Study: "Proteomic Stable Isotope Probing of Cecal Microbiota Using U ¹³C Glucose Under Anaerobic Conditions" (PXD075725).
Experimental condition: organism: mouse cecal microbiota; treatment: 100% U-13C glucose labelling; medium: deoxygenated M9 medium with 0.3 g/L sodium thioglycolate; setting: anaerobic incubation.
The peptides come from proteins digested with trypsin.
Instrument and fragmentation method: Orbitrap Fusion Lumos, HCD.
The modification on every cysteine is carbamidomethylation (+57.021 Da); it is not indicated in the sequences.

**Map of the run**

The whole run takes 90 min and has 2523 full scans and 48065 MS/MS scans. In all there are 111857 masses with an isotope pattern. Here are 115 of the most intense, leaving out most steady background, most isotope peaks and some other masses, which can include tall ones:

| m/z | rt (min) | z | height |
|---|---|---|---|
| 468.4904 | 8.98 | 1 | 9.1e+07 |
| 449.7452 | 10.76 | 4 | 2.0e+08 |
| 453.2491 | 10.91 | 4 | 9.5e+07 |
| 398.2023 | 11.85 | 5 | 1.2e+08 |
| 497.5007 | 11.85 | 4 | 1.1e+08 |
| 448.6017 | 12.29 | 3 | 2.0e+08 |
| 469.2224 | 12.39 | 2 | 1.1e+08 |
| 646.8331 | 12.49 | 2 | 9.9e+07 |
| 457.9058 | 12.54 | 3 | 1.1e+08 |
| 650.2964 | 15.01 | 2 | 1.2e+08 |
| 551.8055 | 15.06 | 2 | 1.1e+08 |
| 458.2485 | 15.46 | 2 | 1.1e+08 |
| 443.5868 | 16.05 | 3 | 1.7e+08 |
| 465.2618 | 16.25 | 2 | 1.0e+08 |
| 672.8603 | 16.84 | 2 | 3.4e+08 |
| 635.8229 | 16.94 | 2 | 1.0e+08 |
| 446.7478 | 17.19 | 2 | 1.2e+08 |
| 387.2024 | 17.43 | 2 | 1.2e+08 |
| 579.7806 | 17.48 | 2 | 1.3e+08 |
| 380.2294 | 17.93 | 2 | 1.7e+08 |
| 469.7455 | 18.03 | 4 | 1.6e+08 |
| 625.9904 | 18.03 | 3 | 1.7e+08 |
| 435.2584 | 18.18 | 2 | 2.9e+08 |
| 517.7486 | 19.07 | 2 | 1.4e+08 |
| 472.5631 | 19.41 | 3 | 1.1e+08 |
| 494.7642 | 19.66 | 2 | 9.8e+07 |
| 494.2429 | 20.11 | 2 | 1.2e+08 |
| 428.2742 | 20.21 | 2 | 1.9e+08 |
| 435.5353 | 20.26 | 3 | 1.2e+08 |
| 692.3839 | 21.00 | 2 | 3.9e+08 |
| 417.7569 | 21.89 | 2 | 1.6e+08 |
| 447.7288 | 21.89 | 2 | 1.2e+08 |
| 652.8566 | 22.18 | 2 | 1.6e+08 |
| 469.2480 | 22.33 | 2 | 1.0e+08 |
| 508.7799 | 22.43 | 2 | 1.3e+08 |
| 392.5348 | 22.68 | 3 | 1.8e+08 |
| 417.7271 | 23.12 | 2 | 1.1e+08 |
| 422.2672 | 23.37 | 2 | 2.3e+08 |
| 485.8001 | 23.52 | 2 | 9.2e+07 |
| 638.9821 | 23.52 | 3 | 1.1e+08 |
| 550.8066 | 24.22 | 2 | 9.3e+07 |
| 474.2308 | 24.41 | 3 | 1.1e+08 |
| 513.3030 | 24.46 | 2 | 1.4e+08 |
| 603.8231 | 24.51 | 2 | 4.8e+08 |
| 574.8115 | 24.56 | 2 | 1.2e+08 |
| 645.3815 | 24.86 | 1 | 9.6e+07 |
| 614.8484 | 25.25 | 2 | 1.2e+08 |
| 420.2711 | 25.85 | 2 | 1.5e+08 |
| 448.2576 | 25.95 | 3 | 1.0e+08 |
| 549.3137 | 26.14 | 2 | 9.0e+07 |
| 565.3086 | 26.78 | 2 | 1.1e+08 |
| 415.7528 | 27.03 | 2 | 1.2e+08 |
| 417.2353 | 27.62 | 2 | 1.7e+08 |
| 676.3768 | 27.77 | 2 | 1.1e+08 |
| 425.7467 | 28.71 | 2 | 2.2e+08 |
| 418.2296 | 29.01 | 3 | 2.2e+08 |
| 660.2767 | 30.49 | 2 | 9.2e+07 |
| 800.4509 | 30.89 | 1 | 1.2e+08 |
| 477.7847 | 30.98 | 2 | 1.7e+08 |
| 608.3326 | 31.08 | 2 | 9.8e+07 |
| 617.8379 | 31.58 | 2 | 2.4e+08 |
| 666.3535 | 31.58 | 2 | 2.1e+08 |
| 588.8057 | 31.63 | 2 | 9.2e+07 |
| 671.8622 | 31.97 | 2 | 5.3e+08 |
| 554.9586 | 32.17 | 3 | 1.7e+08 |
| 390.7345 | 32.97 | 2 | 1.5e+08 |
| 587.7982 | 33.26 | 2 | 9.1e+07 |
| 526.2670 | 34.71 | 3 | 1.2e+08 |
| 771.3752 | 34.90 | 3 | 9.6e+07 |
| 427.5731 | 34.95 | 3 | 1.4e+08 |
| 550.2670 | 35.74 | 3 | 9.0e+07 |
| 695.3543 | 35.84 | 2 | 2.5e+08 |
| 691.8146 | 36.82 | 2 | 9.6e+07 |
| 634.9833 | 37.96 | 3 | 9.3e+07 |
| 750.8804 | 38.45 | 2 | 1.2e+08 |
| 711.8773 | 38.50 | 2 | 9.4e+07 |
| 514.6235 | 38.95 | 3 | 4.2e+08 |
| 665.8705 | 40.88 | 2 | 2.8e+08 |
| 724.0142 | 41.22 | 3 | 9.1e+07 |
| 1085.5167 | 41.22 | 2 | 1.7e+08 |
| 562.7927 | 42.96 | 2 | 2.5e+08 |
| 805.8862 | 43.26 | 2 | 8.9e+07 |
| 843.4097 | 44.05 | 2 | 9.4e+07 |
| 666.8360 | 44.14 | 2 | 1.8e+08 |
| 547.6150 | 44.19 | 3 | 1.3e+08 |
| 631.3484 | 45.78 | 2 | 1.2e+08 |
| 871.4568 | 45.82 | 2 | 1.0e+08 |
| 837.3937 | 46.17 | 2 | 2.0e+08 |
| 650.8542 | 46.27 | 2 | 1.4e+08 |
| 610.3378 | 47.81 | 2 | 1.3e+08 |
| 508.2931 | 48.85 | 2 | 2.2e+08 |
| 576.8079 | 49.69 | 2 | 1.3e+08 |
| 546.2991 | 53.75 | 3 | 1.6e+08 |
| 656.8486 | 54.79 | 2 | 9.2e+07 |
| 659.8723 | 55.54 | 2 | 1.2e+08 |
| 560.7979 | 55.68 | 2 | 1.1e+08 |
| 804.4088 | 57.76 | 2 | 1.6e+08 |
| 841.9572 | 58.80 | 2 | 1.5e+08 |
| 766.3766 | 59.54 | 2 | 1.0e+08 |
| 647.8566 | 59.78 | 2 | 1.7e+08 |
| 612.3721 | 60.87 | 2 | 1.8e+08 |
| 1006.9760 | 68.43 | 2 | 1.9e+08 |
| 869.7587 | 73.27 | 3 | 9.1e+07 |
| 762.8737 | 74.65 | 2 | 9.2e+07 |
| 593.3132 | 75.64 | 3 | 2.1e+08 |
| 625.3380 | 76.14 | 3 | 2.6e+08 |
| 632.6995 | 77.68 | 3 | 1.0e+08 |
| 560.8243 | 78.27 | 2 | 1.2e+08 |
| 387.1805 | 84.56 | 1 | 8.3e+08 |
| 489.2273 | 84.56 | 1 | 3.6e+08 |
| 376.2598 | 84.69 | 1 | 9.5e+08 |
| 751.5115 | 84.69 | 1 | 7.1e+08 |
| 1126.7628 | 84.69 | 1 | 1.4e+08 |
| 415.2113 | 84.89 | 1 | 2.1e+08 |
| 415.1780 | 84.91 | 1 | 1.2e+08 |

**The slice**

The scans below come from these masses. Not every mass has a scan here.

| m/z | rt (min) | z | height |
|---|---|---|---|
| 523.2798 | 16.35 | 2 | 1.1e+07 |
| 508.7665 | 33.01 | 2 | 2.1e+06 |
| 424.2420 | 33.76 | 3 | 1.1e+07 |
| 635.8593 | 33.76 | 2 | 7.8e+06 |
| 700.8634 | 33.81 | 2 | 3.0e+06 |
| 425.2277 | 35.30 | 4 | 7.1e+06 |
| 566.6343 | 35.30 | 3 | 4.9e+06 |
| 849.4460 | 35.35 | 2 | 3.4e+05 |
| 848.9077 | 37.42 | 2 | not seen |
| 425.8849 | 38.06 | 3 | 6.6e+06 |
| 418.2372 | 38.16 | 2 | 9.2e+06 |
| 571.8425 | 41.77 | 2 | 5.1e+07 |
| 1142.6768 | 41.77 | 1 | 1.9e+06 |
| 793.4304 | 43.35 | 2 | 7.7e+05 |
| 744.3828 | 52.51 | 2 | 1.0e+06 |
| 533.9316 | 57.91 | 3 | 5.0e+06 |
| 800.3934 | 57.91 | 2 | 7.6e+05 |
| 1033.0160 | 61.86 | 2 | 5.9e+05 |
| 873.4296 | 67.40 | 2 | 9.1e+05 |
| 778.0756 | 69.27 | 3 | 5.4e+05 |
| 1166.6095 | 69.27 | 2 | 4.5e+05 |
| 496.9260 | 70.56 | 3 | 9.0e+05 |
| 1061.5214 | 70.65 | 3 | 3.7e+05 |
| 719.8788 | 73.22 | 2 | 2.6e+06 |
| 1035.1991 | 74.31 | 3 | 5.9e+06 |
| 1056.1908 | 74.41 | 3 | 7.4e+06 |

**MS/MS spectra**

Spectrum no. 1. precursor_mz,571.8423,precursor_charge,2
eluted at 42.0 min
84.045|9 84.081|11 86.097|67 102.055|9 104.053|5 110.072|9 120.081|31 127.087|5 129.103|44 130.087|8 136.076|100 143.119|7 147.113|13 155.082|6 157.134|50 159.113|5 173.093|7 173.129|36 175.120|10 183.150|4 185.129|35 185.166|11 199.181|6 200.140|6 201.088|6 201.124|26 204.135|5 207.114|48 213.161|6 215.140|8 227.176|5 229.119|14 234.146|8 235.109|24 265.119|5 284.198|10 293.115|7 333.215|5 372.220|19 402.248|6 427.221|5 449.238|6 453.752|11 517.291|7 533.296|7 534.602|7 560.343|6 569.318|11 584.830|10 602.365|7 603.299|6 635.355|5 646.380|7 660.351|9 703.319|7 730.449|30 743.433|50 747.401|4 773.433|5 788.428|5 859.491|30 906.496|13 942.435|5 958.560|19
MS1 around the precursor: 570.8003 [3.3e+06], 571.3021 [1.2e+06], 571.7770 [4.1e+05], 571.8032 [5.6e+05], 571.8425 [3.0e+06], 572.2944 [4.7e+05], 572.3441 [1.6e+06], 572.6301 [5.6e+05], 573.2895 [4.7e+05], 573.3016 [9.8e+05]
Potential peptides:
1. ALVEGINIVSK - 99%
What each peak is:
86.097 → immonium L/I
157.134 → a2
129.103 → y1-18
185.129 → b2
730.449 → y7
859.491 → y8
958.560 → y9
147.113 → y1
84.081 → immonium K-17
284.198 → b3
84.045 → immonium E-18
102.055 → immonium E
130.087 → y1-17
234.146 → y2
560.343 → y5
333.215 → y3

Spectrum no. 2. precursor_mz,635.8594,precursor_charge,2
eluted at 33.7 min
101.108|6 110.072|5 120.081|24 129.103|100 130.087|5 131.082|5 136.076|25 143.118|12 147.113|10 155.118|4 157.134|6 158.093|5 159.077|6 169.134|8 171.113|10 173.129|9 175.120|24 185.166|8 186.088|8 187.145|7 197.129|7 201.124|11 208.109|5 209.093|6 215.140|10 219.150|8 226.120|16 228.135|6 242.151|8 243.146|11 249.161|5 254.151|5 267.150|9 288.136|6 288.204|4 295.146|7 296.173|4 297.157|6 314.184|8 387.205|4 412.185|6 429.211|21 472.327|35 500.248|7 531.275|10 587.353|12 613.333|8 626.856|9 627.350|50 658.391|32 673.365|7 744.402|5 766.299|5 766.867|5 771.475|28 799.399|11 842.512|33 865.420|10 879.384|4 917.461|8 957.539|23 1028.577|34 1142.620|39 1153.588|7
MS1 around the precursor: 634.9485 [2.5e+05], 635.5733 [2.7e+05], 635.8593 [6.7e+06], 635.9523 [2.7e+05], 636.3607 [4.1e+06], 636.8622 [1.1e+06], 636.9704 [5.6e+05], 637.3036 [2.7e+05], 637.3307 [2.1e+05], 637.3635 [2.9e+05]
Potential peptides:
1. KNADALADALIR - 99%
What each peak is:
627.350 → p-17^2
1142.620 → y11
472.327 → y4
1028.577 → y10
842.512 → y8
658.391 → y6
771.475 → y7
175.120 → y1
957.539 → y9
429.211 → b4
226.120 → b2-17
587.353 → y5
799.399 → b8
243.146 → b2
626.856 → p-18^2
186.088 → int(NA)
314.184 → b3
613.333 → b6
500.248 → b5
101.108 → a1
297.157 → b3-17
412.185 → b4-17
158.093 → y1-17
296.173 → b3-18
288.204 → y2

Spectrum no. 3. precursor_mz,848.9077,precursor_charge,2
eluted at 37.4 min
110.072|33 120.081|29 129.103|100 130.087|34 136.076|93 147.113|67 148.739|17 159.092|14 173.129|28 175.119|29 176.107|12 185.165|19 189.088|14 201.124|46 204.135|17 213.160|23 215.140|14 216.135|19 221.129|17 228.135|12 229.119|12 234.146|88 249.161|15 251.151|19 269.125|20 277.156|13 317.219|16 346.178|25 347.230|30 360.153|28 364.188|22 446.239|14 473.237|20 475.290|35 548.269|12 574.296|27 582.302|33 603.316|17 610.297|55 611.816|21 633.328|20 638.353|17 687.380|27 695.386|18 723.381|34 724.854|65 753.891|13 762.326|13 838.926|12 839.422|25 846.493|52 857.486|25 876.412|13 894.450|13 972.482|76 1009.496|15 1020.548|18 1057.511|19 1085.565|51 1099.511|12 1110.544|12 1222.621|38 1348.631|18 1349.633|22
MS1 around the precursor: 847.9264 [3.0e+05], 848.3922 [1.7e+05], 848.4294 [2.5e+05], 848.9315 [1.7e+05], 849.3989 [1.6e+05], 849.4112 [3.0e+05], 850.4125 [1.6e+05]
Potential peptides:
1. FTPGNCYGIIGANGAGK - 98%
What each peak is:
129.103 → y1-18
136.076 → immonium Y
147.113 → y1
724.854 → y15^2
130.087 → y1-17
120.081 → immonium F
574.296 → y7
687.380 → y8
346.178 → b3
857.486 → y10
269.125 → int(PGN)
1020.548 → y11
204.135 → y2
221.129 → a2
446.239 → y5
Probably mixed in: STGNLHLGNYYGALSK/2 at m/z 847.93, with b2 189.088, y2 234.146, y3 347.230, b4 360.153, b5 473.237, y5 475.290, b6 610.297, y6 638.353, b7 723.381, b9 894.450, y9 972.482, b10 1057.511, y10 1085.565, y11 1222.621, b13 1348.631

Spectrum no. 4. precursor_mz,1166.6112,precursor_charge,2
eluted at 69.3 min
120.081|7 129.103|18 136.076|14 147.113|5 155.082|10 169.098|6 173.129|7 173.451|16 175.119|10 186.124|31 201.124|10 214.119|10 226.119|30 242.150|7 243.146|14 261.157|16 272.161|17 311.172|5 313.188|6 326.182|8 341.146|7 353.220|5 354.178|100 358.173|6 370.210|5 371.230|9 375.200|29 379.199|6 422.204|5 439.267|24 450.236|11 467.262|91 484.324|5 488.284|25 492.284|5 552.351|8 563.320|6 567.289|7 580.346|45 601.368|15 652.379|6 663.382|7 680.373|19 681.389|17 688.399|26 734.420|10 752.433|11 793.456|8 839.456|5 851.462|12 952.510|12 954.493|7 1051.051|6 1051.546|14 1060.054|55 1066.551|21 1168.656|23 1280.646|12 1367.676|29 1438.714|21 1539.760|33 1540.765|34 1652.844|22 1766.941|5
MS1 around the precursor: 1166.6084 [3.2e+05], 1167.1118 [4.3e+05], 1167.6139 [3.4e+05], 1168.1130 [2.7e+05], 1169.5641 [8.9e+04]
Potential peptides:
1. NVPGAQIITASDVNTYSLLNNK - 99%
What each peak is:
354.178 → int(PGAQ)
467.262 → int(PGAQI)
1060.054 → y20^2
580.346 → int(PGAQII)
1540.765 → y14 M+1
1539.760 → y14
186.124 → a2
226.119 → int(PGA)
375.200 → y3
1367.676 → y12
688.399 → y6
488.284 → y4
1652.844 → y15
1066.551 → y9
1438.714 → y13
680.373 → b7
129.103 → y1-18
261.157 → y2
601.368 → y5
1051.546 → y20-17^2
136.076 → immonium Y
243.146 → y2-18
952.510 → y8
1280.646 → y11
851.462 → y7
201.124 → int(SL)
155.082 → int(PG)
214.119 → b2
793.456 → b8
173.129 → int(SL-28)
567.289 → b6
242.150 → int(QI)
358.173 → y3-17
313.188 → int(AQI)
1051.051 → y20-18^2
652.379 → a7
311.172 → b3
422.204 → b5-17
370.210 → int(GAQI)
147.113 → y1

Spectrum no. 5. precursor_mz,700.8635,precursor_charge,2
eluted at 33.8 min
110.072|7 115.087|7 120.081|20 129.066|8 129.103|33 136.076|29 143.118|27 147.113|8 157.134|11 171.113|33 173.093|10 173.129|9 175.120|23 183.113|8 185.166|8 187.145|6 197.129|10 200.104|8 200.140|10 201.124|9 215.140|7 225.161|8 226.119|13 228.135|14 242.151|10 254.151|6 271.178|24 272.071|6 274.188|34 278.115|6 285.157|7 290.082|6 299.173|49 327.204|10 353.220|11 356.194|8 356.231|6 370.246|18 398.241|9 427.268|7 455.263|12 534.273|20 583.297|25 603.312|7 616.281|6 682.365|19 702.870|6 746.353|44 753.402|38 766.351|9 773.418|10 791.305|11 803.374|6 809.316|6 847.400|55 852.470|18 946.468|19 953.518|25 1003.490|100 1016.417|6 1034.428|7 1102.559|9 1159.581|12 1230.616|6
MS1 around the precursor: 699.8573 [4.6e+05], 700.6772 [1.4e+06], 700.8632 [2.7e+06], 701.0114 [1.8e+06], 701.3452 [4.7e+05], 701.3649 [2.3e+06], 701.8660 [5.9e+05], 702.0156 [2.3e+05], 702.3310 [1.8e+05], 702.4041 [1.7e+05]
Potential peptides: none found

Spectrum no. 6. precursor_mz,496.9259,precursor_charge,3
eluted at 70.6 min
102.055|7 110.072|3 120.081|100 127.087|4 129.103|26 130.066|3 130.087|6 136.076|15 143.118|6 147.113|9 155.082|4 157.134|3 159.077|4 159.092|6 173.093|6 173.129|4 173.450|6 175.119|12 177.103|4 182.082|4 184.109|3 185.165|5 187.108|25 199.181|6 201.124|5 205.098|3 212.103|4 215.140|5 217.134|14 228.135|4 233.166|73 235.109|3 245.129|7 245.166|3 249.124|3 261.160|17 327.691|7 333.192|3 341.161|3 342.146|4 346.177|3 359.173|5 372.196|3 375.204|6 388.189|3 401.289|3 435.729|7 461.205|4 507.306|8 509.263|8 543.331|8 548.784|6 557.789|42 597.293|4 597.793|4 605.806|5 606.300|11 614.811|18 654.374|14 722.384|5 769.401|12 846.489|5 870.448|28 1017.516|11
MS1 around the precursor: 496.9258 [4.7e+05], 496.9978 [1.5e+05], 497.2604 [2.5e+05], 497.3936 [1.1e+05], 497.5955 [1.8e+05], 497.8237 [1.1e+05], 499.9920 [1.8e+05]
Potential peptides:
1. FINPFTDFGFKR - 99%
What each peak is:
120.081 → immonium F
233.166 → a2
557.789 → y9^2
870.448 → y7
614.811 → y10^2
261.160 → b2
654.374 → y5
217.134 → y3-17^2
175.119 → y1
769.401 → y6
1017.516 → y8
606.300 → y10-17^2
509.263 → y8^2
507.306 → y4
327.691 → y5^2
245.129 → int(PF)
435.729 → y7^2
548.784 → y9-18^2
375.204 → b3
359.173 → int(NPF)
605.806 → y10-18^2
177.103 → int(FG-28)
461.205 → int(PFTD)
228.135 → int(IN)
212.103 → int(NP)
184.109 → int(NP-28)
205.098 → int(FG)
333.192 → int(GFK)
249.124 → int(FT)
372.196 → y9^3
346.177 → int(PFT)

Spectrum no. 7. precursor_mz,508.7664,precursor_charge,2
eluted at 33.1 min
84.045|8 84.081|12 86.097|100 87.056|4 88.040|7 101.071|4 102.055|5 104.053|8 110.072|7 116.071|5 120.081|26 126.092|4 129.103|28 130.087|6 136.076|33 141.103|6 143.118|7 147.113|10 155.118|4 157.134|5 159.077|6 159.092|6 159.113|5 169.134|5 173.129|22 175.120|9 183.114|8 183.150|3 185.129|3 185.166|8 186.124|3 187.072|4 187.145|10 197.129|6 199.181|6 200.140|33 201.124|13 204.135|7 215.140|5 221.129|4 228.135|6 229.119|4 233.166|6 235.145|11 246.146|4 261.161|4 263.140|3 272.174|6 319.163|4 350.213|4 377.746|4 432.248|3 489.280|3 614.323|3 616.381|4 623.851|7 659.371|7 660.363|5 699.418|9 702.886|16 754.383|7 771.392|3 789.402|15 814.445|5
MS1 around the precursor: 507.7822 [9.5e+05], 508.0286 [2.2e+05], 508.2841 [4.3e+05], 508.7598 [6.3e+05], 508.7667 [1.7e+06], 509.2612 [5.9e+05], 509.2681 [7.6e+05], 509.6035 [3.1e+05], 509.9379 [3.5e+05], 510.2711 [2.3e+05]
Potential peptides: none found

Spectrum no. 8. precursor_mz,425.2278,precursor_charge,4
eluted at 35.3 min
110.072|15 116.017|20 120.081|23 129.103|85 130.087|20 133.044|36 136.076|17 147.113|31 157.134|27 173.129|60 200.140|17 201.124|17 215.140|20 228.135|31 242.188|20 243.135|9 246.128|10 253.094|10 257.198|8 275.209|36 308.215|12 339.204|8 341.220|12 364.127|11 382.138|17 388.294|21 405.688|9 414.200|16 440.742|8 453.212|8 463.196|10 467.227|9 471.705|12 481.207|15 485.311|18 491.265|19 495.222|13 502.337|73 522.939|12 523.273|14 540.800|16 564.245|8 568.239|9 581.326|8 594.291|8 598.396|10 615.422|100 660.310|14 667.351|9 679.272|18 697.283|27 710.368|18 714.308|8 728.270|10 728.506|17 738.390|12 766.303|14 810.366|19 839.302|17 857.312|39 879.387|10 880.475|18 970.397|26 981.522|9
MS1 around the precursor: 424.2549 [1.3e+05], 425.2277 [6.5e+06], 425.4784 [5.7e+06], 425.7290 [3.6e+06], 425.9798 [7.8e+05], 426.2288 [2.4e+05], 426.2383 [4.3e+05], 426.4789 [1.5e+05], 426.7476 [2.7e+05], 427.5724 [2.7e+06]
Potential peptides:
1. IEDHVTDCILNLKK - 99%
What each peak is:
615.422 → y5
129.103 → y1-18
502.337 → y4
133.044 → immonium C(cam)
275.209 → y2
147.113 → y1
970.397 → b8
388.294 → y3
215.140 → a2
130.087 → y1-17
810.366 → b7
485.311 → y4-17
382.138 → int(EDH)
728.506 → y6
110.072 → immonium H
481.207 → int(EDHV)
495.222 → b4
341.220 → int(ILN)
308.215 → y5^2
364.127 → int(EDH-18)
598.396 → y5-17
467.227 → a4
243.135 → b2
405.688 → b7^2
453.212 → int(DHVT)
594.291 → b5
257.198 → y2-18

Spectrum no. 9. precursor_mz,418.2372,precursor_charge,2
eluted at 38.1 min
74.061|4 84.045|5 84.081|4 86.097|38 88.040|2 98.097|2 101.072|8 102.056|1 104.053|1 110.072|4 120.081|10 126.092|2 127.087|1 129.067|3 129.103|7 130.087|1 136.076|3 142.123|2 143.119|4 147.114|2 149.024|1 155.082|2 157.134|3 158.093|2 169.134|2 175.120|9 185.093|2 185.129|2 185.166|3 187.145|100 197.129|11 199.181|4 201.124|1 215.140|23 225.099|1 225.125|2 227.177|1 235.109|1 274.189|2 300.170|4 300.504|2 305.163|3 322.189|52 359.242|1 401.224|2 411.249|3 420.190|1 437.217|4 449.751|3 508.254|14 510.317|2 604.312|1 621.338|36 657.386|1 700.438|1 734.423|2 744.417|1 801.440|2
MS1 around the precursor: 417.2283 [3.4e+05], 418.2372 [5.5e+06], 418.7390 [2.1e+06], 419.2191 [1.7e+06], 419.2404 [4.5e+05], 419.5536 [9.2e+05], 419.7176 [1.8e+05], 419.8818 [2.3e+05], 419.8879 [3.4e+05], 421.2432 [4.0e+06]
Potential peptides:
1. TLLADFR - 99%
What each peak is:
187.145 → a2
322.189 → y2
86.097 → immonium L/I
621.338 → y5
215.140 → b2
508.254 → y4
197.129 → b2-18
120.081 → immonium F
175.120 → y1
437.217 → y3
74.061 → a1
199.181 → int(LL-28)
157.134 → int(LA-28)
305.163 → y2-17
88.040 → immonium D
158.093 → y1-17
185.129 → int(LA)
734.423 → y6
420.190 → y3-17
227.177 → int(LL)
604.312 → y5-17

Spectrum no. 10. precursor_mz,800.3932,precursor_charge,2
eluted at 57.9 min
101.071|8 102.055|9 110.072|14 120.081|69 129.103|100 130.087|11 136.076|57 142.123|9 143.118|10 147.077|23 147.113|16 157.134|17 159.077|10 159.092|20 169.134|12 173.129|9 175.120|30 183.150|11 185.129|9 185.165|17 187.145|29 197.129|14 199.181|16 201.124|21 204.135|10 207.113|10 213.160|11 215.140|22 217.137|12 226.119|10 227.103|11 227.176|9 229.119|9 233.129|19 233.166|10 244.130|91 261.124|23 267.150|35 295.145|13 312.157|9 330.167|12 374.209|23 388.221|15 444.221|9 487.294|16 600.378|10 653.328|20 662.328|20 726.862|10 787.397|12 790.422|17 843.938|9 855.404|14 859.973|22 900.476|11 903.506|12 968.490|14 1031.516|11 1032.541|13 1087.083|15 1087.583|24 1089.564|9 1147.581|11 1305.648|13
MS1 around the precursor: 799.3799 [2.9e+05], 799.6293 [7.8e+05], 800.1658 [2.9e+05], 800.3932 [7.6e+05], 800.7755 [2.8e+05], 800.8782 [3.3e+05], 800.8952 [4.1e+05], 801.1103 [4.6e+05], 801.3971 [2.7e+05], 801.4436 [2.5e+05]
Potential peptides:
1. FFSADELKTWAER - 99%
What each peak is:
120.081 → immonium F
267.150 → a2
175.120 → y1
159.092 → immonium W
653.328 → y11^2
662.328 → y5
790.422 → y6
1032.541 → y8
295.145 → b2
1305.648 → y11
903.506 → y7
1147.581 → y9
726.862 → y12^2
102.055 → immonium E

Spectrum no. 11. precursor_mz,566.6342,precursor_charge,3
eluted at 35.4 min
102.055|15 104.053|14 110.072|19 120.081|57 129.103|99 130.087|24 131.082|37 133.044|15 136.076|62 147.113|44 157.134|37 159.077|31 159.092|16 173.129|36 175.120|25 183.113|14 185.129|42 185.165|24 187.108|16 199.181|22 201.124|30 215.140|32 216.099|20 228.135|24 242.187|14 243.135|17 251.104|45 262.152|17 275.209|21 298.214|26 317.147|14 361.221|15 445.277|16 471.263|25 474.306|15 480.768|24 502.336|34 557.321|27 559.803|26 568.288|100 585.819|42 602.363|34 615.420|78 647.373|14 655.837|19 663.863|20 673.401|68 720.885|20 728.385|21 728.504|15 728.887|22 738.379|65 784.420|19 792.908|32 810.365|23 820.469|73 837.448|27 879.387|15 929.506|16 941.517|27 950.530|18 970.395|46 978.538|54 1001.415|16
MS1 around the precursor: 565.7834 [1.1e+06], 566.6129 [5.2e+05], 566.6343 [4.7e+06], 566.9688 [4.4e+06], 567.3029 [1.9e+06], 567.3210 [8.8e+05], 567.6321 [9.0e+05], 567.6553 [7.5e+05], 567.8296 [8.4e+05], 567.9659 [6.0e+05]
The same neutral mass as scan 8, in a different charge state and at about the same time. Recurring here: scan 8's b2, b7, b8, y1, y2, y4, y5 and y6.
Potential peptides:
1. IEDHVTDCILNLKK - 99%
What each peak is:
129.103 → y1-18
615.420 → y5
970.395 → b8
147.113 → y1
502.336 → y4
792.908 → y13^2
215.140 → a2
130.087 → y1-17
810.365 → b7
728.887 → y12^2 M+1
728.385 → y12^2
275.209 → y2
110.072 → immonium H
243.135 → b2
102.055 → immonium E
133.044 → immonium C(cam)
728.504 → y6

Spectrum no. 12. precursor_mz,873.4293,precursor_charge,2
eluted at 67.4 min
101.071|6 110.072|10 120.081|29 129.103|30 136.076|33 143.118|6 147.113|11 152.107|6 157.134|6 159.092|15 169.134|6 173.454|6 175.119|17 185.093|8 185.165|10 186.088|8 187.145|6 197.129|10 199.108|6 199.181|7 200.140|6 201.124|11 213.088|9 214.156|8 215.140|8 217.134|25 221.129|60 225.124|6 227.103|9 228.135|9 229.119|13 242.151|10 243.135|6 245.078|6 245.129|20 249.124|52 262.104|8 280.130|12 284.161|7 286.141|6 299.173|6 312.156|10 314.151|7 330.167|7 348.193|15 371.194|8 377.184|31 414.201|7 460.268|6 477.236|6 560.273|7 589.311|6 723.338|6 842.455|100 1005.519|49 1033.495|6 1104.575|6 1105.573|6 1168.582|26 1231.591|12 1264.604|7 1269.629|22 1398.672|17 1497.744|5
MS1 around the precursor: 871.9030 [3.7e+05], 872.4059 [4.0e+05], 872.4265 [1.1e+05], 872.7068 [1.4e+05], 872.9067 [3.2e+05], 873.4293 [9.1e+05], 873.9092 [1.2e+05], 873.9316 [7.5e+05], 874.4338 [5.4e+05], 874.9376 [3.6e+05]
Potential peptides:
1. TFVETYYPGVEVWR - 99%
What each peak is:
842.455 → y7
221.129 → a2
249.124 → b2
1005.519 → y8
136.076 → immonium Y
120.081 → immonium F
1168.582 → y9
1269.629 → y10
1398.672 → y11
175.119 → y1
348.193 → b3
159.092 → immonium W
229.119 → int(VE)
201.124 → int(VE-28)
312.156 → int(VET-18)
560.273 → b5-18
330.167 → int(VET)
477.236 → b4
460.268 → y3
589.311 → y4
723.338 → b6-18
286.141 → int(GVE)
1497.744 → y12

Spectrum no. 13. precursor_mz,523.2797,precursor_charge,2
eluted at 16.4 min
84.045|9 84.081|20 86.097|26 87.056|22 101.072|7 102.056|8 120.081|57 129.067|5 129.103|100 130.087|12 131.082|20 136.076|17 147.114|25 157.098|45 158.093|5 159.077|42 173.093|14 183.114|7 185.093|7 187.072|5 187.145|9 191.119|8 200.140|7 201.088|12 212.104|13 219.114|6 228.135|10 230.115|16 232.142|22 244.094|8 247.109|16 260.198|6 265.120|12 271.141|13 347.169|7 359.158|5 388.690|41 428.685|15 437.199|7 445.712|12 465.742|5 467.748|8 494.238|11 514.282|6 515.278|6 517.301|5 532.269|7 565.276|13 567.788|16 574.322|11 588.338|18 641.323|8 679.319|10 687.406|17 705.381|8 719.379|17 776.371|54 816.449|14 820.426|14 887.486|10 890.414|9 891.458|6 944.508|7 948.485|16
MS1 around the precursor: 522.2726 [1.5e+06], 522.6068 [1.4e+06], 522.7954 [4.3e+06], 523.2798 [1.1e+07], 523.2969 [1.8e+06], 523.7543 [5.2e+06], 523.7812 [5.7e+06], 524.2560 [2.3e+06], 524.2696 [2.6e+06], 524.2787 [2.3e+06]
Potential peptides:
1. TGAELNEAIK - 99%
What each peak is:
129.103 → y1-18
159.077 → b2
86.097 → immonium L/I
147.114 → y1
87.056 → immonium N
131.082 → a2
84.081 → immonium K-17
687.406 → y6
230.115 → b3
816.449 → y7
212.104 → b3-18
130.087 → y1-17
574.322 → y5
887.486 → y8
84.045 → immonium E-18
102.056 → immonium E
944.508 → y9
260.198 → y2
514.282 → p-18^2
359.158 → b4
Probably mixed in: GVNPNAFDGR/2 at m/z 523.75, with b2 157.098, y2 232.142, b3 271.141, y3 347.169, y4 494.238, y5 565.276, y6 679.319, y7 776.371, y8 890.414

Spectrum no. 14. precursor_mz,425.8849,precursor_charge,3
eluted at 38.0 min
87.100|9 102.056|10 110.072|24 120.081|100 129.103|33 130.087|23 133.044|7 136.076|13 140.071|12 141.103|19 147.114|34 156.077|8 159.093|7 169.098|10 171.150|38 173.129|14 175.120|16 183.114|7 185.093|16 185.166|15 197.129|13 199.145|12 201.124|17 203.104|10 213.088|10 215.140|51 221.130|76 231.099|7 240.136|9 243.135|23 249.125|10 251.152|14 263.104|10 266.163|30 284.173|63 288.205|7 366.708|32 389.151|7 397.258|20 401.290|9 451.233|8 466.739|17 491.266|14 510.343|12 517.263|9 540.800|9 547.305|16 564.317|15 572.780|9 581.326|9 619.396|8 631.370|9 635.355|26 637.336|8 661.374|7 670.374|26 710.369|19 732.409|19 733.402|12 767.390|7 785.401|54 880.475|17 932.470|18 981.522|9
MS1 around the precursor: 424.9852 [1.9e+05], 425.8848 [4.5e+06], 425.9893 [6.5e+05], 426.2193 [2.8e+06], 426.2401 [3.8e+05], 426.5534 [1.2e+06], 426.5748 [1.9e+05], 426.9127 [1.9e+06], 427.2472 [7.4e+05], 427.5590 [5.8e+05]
Potential peptides:
1. IETFDCLIHK - 99%
What each peak is:
120.081 → immonium F
221.130 → int(TF-28)
284.173 → y2
785.401 → y6
215.140 → a2
147.114 → y1
129.103 → y1-18
266.163 → y2-18
670.374 → y5
110.072 → immonium H
130.087 → y1-17
243.135 → b2
397.258 → y3
932.470 → y7
466.739 → y7^2
251.152 → int(IH)
510.343 → y4
263.104 → int(FD)
249.125 → int(TF)
213.088 → int(ET-18)
102.056 → immonium E
203.104 → int(ET-28)
517.263 → y8^2
572.780 → y9-18^2
231.099 → int(ET)
389.151 → int(DCL)
133.044 → immonium C(cam)
767.390 → y6-18

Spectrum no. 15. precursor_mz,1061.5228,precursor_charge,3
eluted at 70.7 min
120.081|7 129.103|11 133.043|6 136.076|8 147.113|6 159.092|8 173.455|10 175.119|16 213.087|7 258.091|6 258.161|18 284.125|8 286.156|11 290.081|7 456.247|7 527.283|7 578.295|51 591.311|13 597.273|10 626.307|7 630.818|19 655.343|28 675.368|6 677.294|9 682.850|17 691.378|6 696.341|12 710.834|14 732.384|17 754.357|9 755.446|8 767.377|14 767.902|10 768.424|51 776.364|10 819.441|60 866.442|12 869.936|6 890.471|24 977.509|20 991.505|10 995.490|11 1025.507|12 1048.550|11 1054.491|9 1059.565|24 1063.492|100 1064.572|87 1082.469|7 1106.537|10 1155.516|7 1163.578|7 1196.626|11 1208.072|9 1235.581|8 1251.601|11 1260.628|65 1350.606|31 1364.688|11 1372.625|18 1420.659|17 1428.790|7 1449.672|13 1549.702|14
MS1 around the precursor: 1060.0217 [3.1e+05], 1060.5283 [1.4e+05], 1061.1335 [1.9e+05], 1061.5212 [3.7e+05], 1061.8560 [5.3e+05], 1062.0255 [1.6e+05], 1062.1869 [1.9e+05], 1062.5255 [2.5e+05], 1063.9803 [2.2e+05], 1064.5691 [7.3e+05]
Potential peptides:
1. LAAAEAQLPCPEIVAVECPDASAPLM(ox)STVR - 99%
What each peak is:
1260.628 → y12
819.441 → y7
768.424 → b8
655.343 → b7
890.471 → y8
977.509 → y9
630.818 → y12^2
1420.659 → y13
175.119 → y1
1549.702 → y14
710.834 → y13^2
696.341 → int(PCPEIV)
1025.507 → b10
1048.550 → y10
1364.688 → b13
1196.626 → y12-64
1251.601 → b12
597.273 → int(PCPEI)
1208.072 → y22^2
755.446 → y7-64
284.125 → int(PDA)
456.247 → b5
527.283 → b6
1163.578 → y11
133.043 → immonium C(cam)

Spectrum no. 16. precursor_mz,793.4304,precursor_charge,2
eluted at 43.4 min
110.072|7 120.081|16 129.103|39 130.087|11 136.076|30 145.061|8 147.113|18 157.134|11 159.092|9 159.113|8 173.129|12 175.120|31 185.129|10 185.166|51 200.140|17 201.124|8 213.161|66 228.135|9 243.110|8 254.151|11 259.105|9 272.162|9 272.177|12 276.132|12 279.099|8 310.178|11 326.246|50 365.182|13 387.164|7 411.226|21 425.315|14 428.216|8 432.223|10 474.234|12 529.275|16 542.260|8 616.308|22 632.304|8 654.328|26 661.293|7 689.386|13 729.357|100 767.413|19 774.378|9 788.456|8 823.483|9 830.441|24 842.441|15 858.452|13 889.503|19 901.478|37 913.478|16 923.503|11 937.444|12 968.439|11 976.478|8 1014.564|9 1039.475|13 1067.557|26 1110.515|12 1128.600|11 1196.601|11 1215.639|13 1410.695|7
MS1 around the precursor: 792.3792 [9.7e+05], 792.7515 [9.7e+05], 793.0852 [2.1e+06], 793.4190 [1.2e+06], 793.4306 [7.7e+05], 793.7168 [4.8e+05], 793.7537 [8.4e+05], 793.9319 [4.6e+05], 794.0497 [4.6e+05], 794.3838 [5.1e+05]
Potential peptides:
1. LASVSNLATLSPEQR - 99%
What each peak is:
901.478 → y8
175.120 → y1
830.441 → y7
616.308 → y5
529.275 → y4
1215.639 → y11
254.151 → b3-18
1128.600 → y10
157.134 → a2
185.129 → b2
432.223 → y3
272.162 → b3
1014.564 → y9
Probably mixed in: SGNQEGSGVLGWTYK/2 at m/z 791.88, with b2 145.061, y1 147.113, b3 259.105, y2 310.178, b4 387.164, y3 411.226, y5 654.328, y6 767.413, y8 923.503, y10 1067.557, y11 1196.601

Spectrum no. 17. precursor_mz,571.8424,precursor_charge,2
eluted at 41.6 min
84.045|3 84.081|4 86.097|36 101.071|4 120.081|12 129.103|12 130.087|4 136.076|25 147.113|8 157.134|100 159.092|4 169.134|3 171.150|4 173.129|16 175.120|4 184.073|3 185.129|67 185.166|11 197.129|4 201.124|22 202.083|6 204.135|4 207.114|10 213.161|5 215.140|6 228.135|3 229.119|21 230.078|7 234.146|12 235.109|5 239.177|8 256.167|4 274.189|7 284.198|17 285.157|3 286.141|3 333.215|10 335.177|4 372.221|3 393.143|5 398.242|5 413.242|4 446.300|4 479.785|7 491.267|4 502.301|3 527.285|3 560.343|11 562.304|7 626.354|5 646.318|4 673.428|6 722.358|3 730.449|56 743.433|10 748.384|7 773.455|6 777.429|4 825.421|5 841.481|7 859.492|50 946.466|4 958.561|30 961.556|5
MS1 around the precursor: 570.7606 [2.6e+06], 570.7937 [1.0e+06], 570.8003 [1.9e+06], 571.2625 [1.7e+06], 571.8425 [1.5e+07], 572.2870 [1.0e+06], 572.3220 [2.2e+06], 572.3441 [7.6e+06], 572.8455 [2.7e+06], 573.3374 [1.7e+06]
Same precursor as scan 1 and at about the same time. The peaks in common include scan 1's b3, y1, y2, y3, y5, y7, y8 and y9.
Potential peptides:
1. ALVEGINIVSK - 99%
What each peak is:
157.134 → a2
185.129 → b2
730.449 → y7
859.492 → y8
86.097 → immonium L/I
958.561 → y9
201.124 → int(VE-28)
229.119 → int(VE)
284.198 → b3
234.146 → y2
129.103 → y1-18
185.166 → int(LV-28)
560.343 → y5
333.215 → y3
147.113 → y1
479.785 → y9^2
841.481 → y8-18
673.428 → y6
213.161 → int(LV)
398.242 → int(GINI)
84.081 → immonium K-17
446.300 → y4
130.087 → y1-17
413.242 → b4
285.157 → int(GIN)
228.135 → int(IN)
286.141 → int(VEG)
84.045 → immonium E-18

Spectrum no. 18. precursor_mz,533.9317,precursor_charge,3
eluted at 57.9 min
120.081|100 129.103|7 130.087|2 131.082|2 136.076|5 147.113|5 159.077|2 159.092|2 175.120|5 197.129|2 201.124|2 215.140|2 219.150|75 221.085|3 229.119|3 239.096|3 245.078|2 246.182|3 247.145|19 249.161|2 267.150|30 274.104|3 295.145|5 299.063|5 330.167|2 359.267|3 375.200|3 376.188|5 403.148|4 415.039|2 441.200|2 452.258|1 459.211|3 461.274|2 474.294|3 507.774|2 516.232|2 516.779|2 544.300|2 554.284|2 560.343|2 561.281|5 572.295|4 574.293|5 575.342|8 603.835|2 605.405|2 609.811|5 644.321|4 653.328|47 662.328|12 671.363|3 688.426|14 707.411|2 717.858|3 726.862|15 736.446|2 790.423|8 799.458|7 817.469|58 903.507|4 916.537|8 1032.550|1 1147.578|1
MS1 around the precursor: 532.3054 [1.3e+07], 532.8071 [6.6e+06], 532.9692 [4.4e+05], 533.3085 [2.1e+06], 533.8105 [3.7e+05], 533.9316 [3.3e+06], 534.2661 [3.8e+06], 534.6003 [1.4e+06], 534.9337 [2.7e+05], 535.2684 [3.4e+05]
The same neutral mass as scan 10, at another charge and at about the same time. Recurring here: that scan's y1, y5, y6, y7, y8, y9, y11^2 and y12^2.
Potential peptides:
1. FFSADELKTWAER - 99%
What each peak is:
120.081 → immonium F
653.328 → y11^2
267.150 → a2
726.862 → y12^2
662.328 → y5
790.423 → y6
295.145 → b2
574.293 → y9^2
609.811 → y10^2
175.120 → y1
561.281 → y4
403.148 → int(SADE)
903.507 → y7
644.321 → y5-18
717.858 → y12-18^2
274.104 → int(SAD)
375.200 → y3
245.078 → int(DE)
131.082 → int(SA-28)
507.774 → y8-18^2
516.779 → y8^2
159.077 → int(SA)
159.092 → immonium W
1147.578 → y9
1032.550 → y8
452.258 → y7^2

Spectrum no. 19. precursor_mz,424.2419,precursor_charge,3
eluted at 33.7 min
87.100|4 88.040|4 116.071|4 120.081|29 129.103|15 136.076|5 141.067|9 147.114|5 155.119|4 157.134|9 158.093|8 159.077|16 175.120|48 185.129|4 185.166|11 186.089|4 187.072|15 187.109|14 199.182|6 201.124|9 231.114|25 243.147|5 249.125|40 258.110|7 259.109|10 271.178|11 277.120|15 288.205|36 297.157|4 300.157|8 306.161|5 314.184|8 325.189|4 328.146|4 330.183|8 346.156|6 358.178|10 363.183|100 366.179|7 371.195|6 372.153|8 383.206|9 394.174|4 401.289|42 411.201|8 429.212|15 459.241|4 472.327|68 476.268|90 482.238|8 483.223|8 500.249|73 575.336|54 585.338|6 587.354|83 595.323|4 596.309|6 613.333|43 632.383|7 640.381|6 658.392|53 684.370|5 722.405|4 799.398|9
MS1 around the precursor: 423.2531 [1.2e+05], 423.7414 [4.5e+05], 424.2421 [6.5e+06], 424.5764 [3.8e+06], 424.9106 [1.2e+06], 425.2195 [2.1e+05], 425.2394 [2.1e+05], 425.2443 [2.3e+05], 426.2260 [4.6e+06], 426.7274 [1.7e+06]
The same neutral mass as scan 2, in a different charge state and at about the same time. Recurring here: that scan's b5, b6, b8, y1, y2, y4, y5 and y6.
Potential peptides:
1. KNADALADALIR - 99%
What each peak is:
587.354 → y5
500.249 → b5
472.327 → y4
658.392 → y6
175.120 → y1
613.333 → b6
401.289 → y3
288.205 → y2
159.077 → int(AD-28)
187.072 → int(AD)
429.212 → b4
271.178 → y2-17
799.398 → b8
157.134 → int(AL-28)
372.153 → int(NADA)
300.157 → int(DAL)
482.238 → b5-18
411.201 → b4-18
158.093 → y1-17
483.223 → b5-17
314.184 → b3
258.110 → int(ADA)
640.381 → y6-18
585.338 → a6
371.195 → int(ADAL)
596.309 → b6-17
243.147 → b2
684.370 → b7
595.323 → b6-18
185.129 → int(AL)
186.089 → int(NA)
297.157 → b3-17
88.040 → immonium D

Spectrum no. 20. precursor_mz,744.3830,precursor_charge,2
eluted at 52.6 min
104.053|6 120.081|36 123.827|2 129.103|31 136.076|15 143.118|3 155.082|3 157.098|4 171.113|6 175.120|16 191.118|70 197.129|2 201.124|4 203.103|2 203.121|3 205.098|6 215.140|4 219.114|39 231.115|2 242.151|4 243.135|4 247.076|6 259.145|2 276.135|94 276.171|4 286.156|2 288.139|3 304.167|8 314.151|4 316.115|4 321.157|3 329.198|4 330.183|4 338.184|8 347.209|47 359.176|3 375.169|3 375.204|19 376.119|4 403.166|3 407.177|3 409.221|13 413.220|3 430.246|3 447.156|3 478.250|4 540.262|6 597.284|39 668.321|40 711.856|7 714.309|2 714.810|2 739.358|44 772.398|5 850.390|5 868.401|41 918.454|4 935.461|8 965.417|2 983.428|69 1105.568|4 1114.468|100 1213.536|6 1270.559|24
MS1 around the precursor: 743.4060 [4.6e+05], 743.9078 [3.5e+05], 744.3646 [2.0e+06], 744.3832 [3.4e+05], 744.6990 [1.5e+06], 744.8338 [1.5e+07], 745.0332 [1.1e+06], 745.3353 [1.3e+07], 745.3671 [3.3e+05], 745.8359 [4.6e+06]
Potential peptides:
1. LELDVSDEVLAER - 90%
What each peak is:
375.204 → y3
175.120 → y1
304.167 → y2
918.454 → y8
243.135 → b2
215.140 → a2
286.156 → y2-18
Probably mixed in: AFGVMDEAAGMAYR/2 at m/z 744.83, with b2 219.114, b3 276.135, y2 338.184, y3 409.221, y4 540.262, y5 597.284, y6 668.321, y7 739.358, y8 868.401, y9 983.428, y10 1114.468, y11 1213.536, y12 1270.559

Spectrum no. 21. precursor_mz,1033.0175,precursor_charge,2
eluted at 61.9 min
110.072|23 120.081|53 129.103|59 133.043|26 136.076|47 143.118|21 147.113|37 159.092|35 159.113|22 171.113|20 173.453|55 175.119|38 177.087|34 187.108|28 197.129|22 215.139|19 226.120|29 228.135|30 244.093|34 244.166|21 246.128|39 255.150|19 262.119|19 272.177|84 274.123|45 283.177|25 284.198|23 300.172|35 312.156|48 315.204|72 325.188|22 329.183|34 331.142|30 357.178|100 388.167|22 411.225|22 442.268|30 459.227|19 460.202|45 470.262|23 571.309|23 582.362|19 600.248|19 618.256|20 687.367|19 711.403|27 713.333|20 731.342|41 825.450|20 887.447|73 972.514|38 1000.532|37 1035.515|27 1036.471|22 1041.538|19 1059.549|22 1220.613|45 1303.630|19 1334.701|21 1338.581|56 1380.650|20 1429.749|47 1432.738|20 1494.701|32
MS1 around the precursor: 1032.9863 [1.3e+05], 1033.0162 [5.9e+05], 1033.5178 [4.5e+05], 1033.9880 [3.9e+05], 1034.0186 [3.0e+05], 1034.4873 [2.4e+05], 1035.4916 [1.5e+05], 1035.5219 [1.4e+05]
Potential peptides:
1. LGGEITCPGKLSVENFSVSA - 85%
What each peak is:
357.178 → b4
120.081 → immonium F
1220.613 → y12-17
731.342 → b7
244.093 → int(GGE)
329.183 → a4
177.087 → y2
442.268 → a5
228.135 → b3
133.043 → immonium C(cam)
283.177 → int(PGK)
571.309 → b6
470.262 → b5
1334.701 → y13
143.118 → a2
713.333 → b7-18
171.113 → b2
582.362 → int(PGKLSV)

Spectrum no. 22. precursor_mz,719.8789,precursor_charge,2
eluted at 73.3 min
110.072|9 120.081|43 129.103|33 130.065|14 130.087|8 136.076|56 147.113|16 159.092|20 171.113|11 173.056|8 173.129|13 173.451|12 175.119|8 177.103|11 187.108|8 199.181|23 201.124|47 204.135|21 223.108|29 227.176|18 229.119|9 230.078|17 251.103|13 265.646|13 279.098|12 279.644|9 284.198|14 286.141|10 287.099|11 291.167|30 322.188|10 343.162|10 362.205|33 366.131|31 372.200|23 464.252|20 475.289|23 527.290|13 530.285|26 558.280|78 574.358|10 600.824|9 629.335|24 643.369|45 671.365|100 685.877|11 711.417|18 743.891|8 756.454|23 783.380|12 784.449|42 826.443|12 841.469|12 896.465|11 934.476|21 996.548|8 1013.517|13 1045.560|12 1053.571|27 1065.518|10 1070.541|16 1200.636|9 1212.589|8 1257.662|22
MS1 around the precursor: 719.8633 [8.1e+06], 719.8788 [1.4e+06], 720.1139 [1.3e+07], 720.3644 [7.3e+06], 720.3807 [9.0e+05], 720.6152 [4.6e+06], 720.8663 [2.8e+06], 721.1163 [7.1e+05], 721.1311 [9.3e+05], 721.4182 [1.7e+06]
Potential peptides:
1. LLFMGQDFAQLR - 90%
What each peak is:
120.081 → immonium F
199.181 → a2
934.476 → y8
227.176 → b2
1065.518 → y9
175.119 → y1
1212.589 → y10
Probably mixed in: RSQWIIGGDGASYDIGFGGLDHVIASGK/4 at m/z 719.86, with y1 147.113, y2 204.135, y3 291.167, y4 362.205, b3 372.200, y5 475.289, b4 558.280, y6 574.358, b5 671.365, y7 711.417, b6 784.449, y8 826.443, b7 841.469, y10 996.548, b9 1013.517, y11 1053.571, b10 1070.541, y12 1200.636, y13 1257.662

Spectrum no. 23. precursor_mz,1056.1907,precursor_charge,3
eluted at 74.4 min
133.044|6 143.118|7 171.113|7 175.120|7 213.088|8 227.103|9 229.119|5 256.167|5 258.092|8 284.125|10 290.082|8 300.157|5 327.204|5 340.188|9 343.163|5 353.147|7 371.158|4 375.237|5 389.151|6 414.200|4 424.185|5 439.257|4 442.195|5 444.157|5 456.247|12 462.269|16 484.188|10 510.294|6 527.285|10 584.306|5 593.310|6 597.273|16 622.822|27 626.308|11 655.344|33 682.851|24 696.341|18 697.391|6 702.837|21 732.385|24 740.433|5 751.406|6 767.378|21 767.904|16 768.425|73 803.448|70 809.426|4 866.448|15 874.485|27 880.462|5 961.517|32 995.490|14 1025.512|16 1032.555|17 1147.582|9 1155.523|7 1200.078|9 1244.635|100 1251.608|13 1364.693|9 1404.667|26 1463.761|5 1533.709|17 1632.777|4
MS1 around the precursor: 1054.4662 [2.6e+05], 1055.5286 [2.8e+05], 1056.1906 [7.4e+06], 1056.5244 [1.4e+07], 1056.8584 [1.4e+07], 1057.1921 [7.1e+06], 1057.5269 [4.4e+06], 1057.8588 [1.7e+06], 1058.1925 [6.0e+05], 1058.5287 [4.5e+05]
Compared with scan 15, the neutral mass is about 16.00 Da lighter. Shared peaks include scan 15's b5, b6, b7, b8, b10, b12, b13 and y1. Shifted by that mass: that scan's y7 to 803.448, y8 to 874.485, y9 to 961.517, y10 to 1032.555, y11 to 1147.582.
Potential peptides:
1. LAAAEAQLPCPEIVAVECPDASAPLMSTVR - 99%
What each peak is:
1244.635 → y12
768.425 → b8
803.448 → y7
655.344 → b7
961.517 → y9
622.822 → y12^2
874.485 → y8
1404.667 → y13
702.837 → y13^2
696.341 → int(PCPEIV)
1032.555 → y10
1533.709 → y14
462.269 → y4
1025.512 → b10
597.273 → int(PCPEI)
1251.608 → b12
456.247 → b5
284.125 → int(PDA)
527.285 → b6
484.188 → int(PCPE)
340.188 → int(PEI)
1364.693 → b13
1200.078 → y22^2
1147.582 → y11
227.103 → int(PE)
290.082 → int(EC)
213.088 → int(PD)
258.092 → int(PC)
143.118 → int(VA-28)
175.120 → y1
171.113 → int(VA)
593.310 → y5
751.406 → b8-17
389.151 → int(VEC)
133.044 → immonium C(cam)
510.294 → int(PEIVA)
740.433 → a8
442.195 → int(PDASA)
343.163 → int(AAAE)
444.157 → int(CPDA)
1463.761 → b14
375.237 → y3
300.157 → int(AVE)
229.119 → int(VE)
327.204 → b4
256.167 → b3
371.158 → int(PDAS)
1632.777 → y15
439.257 → int(PEIV)

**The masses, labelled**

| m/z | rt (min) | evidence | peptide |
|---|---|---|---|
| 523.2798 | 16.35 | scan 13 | TGAELNEAIK |
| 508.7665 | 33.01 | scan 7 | unknown |
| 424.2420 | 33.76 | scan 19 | KNADALADALIR |
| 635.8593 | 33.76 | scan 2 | KNADALADALIR |
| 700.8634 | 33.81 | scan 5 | unknown |
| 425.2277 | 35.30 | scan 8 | IEDHVTDCILNLKK |
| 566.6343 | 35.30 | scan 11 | IEDHVTDCILNLKK |
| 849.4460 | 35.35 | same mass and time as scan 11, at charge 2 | IEDHVTDCILNLKK |
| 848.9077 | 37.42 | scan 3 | FTPGNCYGIIGANGAGK |
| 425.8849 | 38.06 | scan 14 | IETFDCLIHK |
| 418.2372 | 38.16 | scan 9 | TLLADFR |
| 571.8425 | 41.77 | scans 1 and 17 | ALVEGINIVSK |
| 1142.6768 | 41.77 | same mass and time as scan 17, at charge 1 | ALVEGINIVSK |
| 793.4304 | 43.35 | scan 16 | LASVSNLATLSPEQR |
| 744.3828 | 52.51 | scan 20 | LELDVSDEVLAER |
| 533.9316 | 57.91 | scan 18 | FFSADELKTWAER |
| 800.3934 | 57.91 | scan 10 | FFSADELKTWAER |
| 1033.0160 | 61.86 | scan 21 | LGGEITCPGKLSVENFSVSA |
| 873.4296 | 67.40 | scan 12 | TFVETYYPGVEVWR |
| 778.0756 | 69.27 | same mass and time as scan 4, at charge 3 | NVPGAQIITASDVNTYSLLNNK |
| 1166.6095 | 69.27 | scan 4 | NVPGAQIITASDVNTYSLLNNK |
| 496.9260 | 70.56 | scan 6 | FINPFTDFGFKR |
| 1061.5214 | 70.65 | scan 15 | LAAAEAQLPCPEIVAVECPDASAPLM(ox)STVR |
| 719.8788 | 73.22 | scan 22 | LLFMGQDFAQLR |
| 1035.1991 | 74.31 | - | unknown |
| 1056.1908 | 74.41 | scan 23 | LAAAEAQLPCPEIVAVECPDASAPLMSTVR |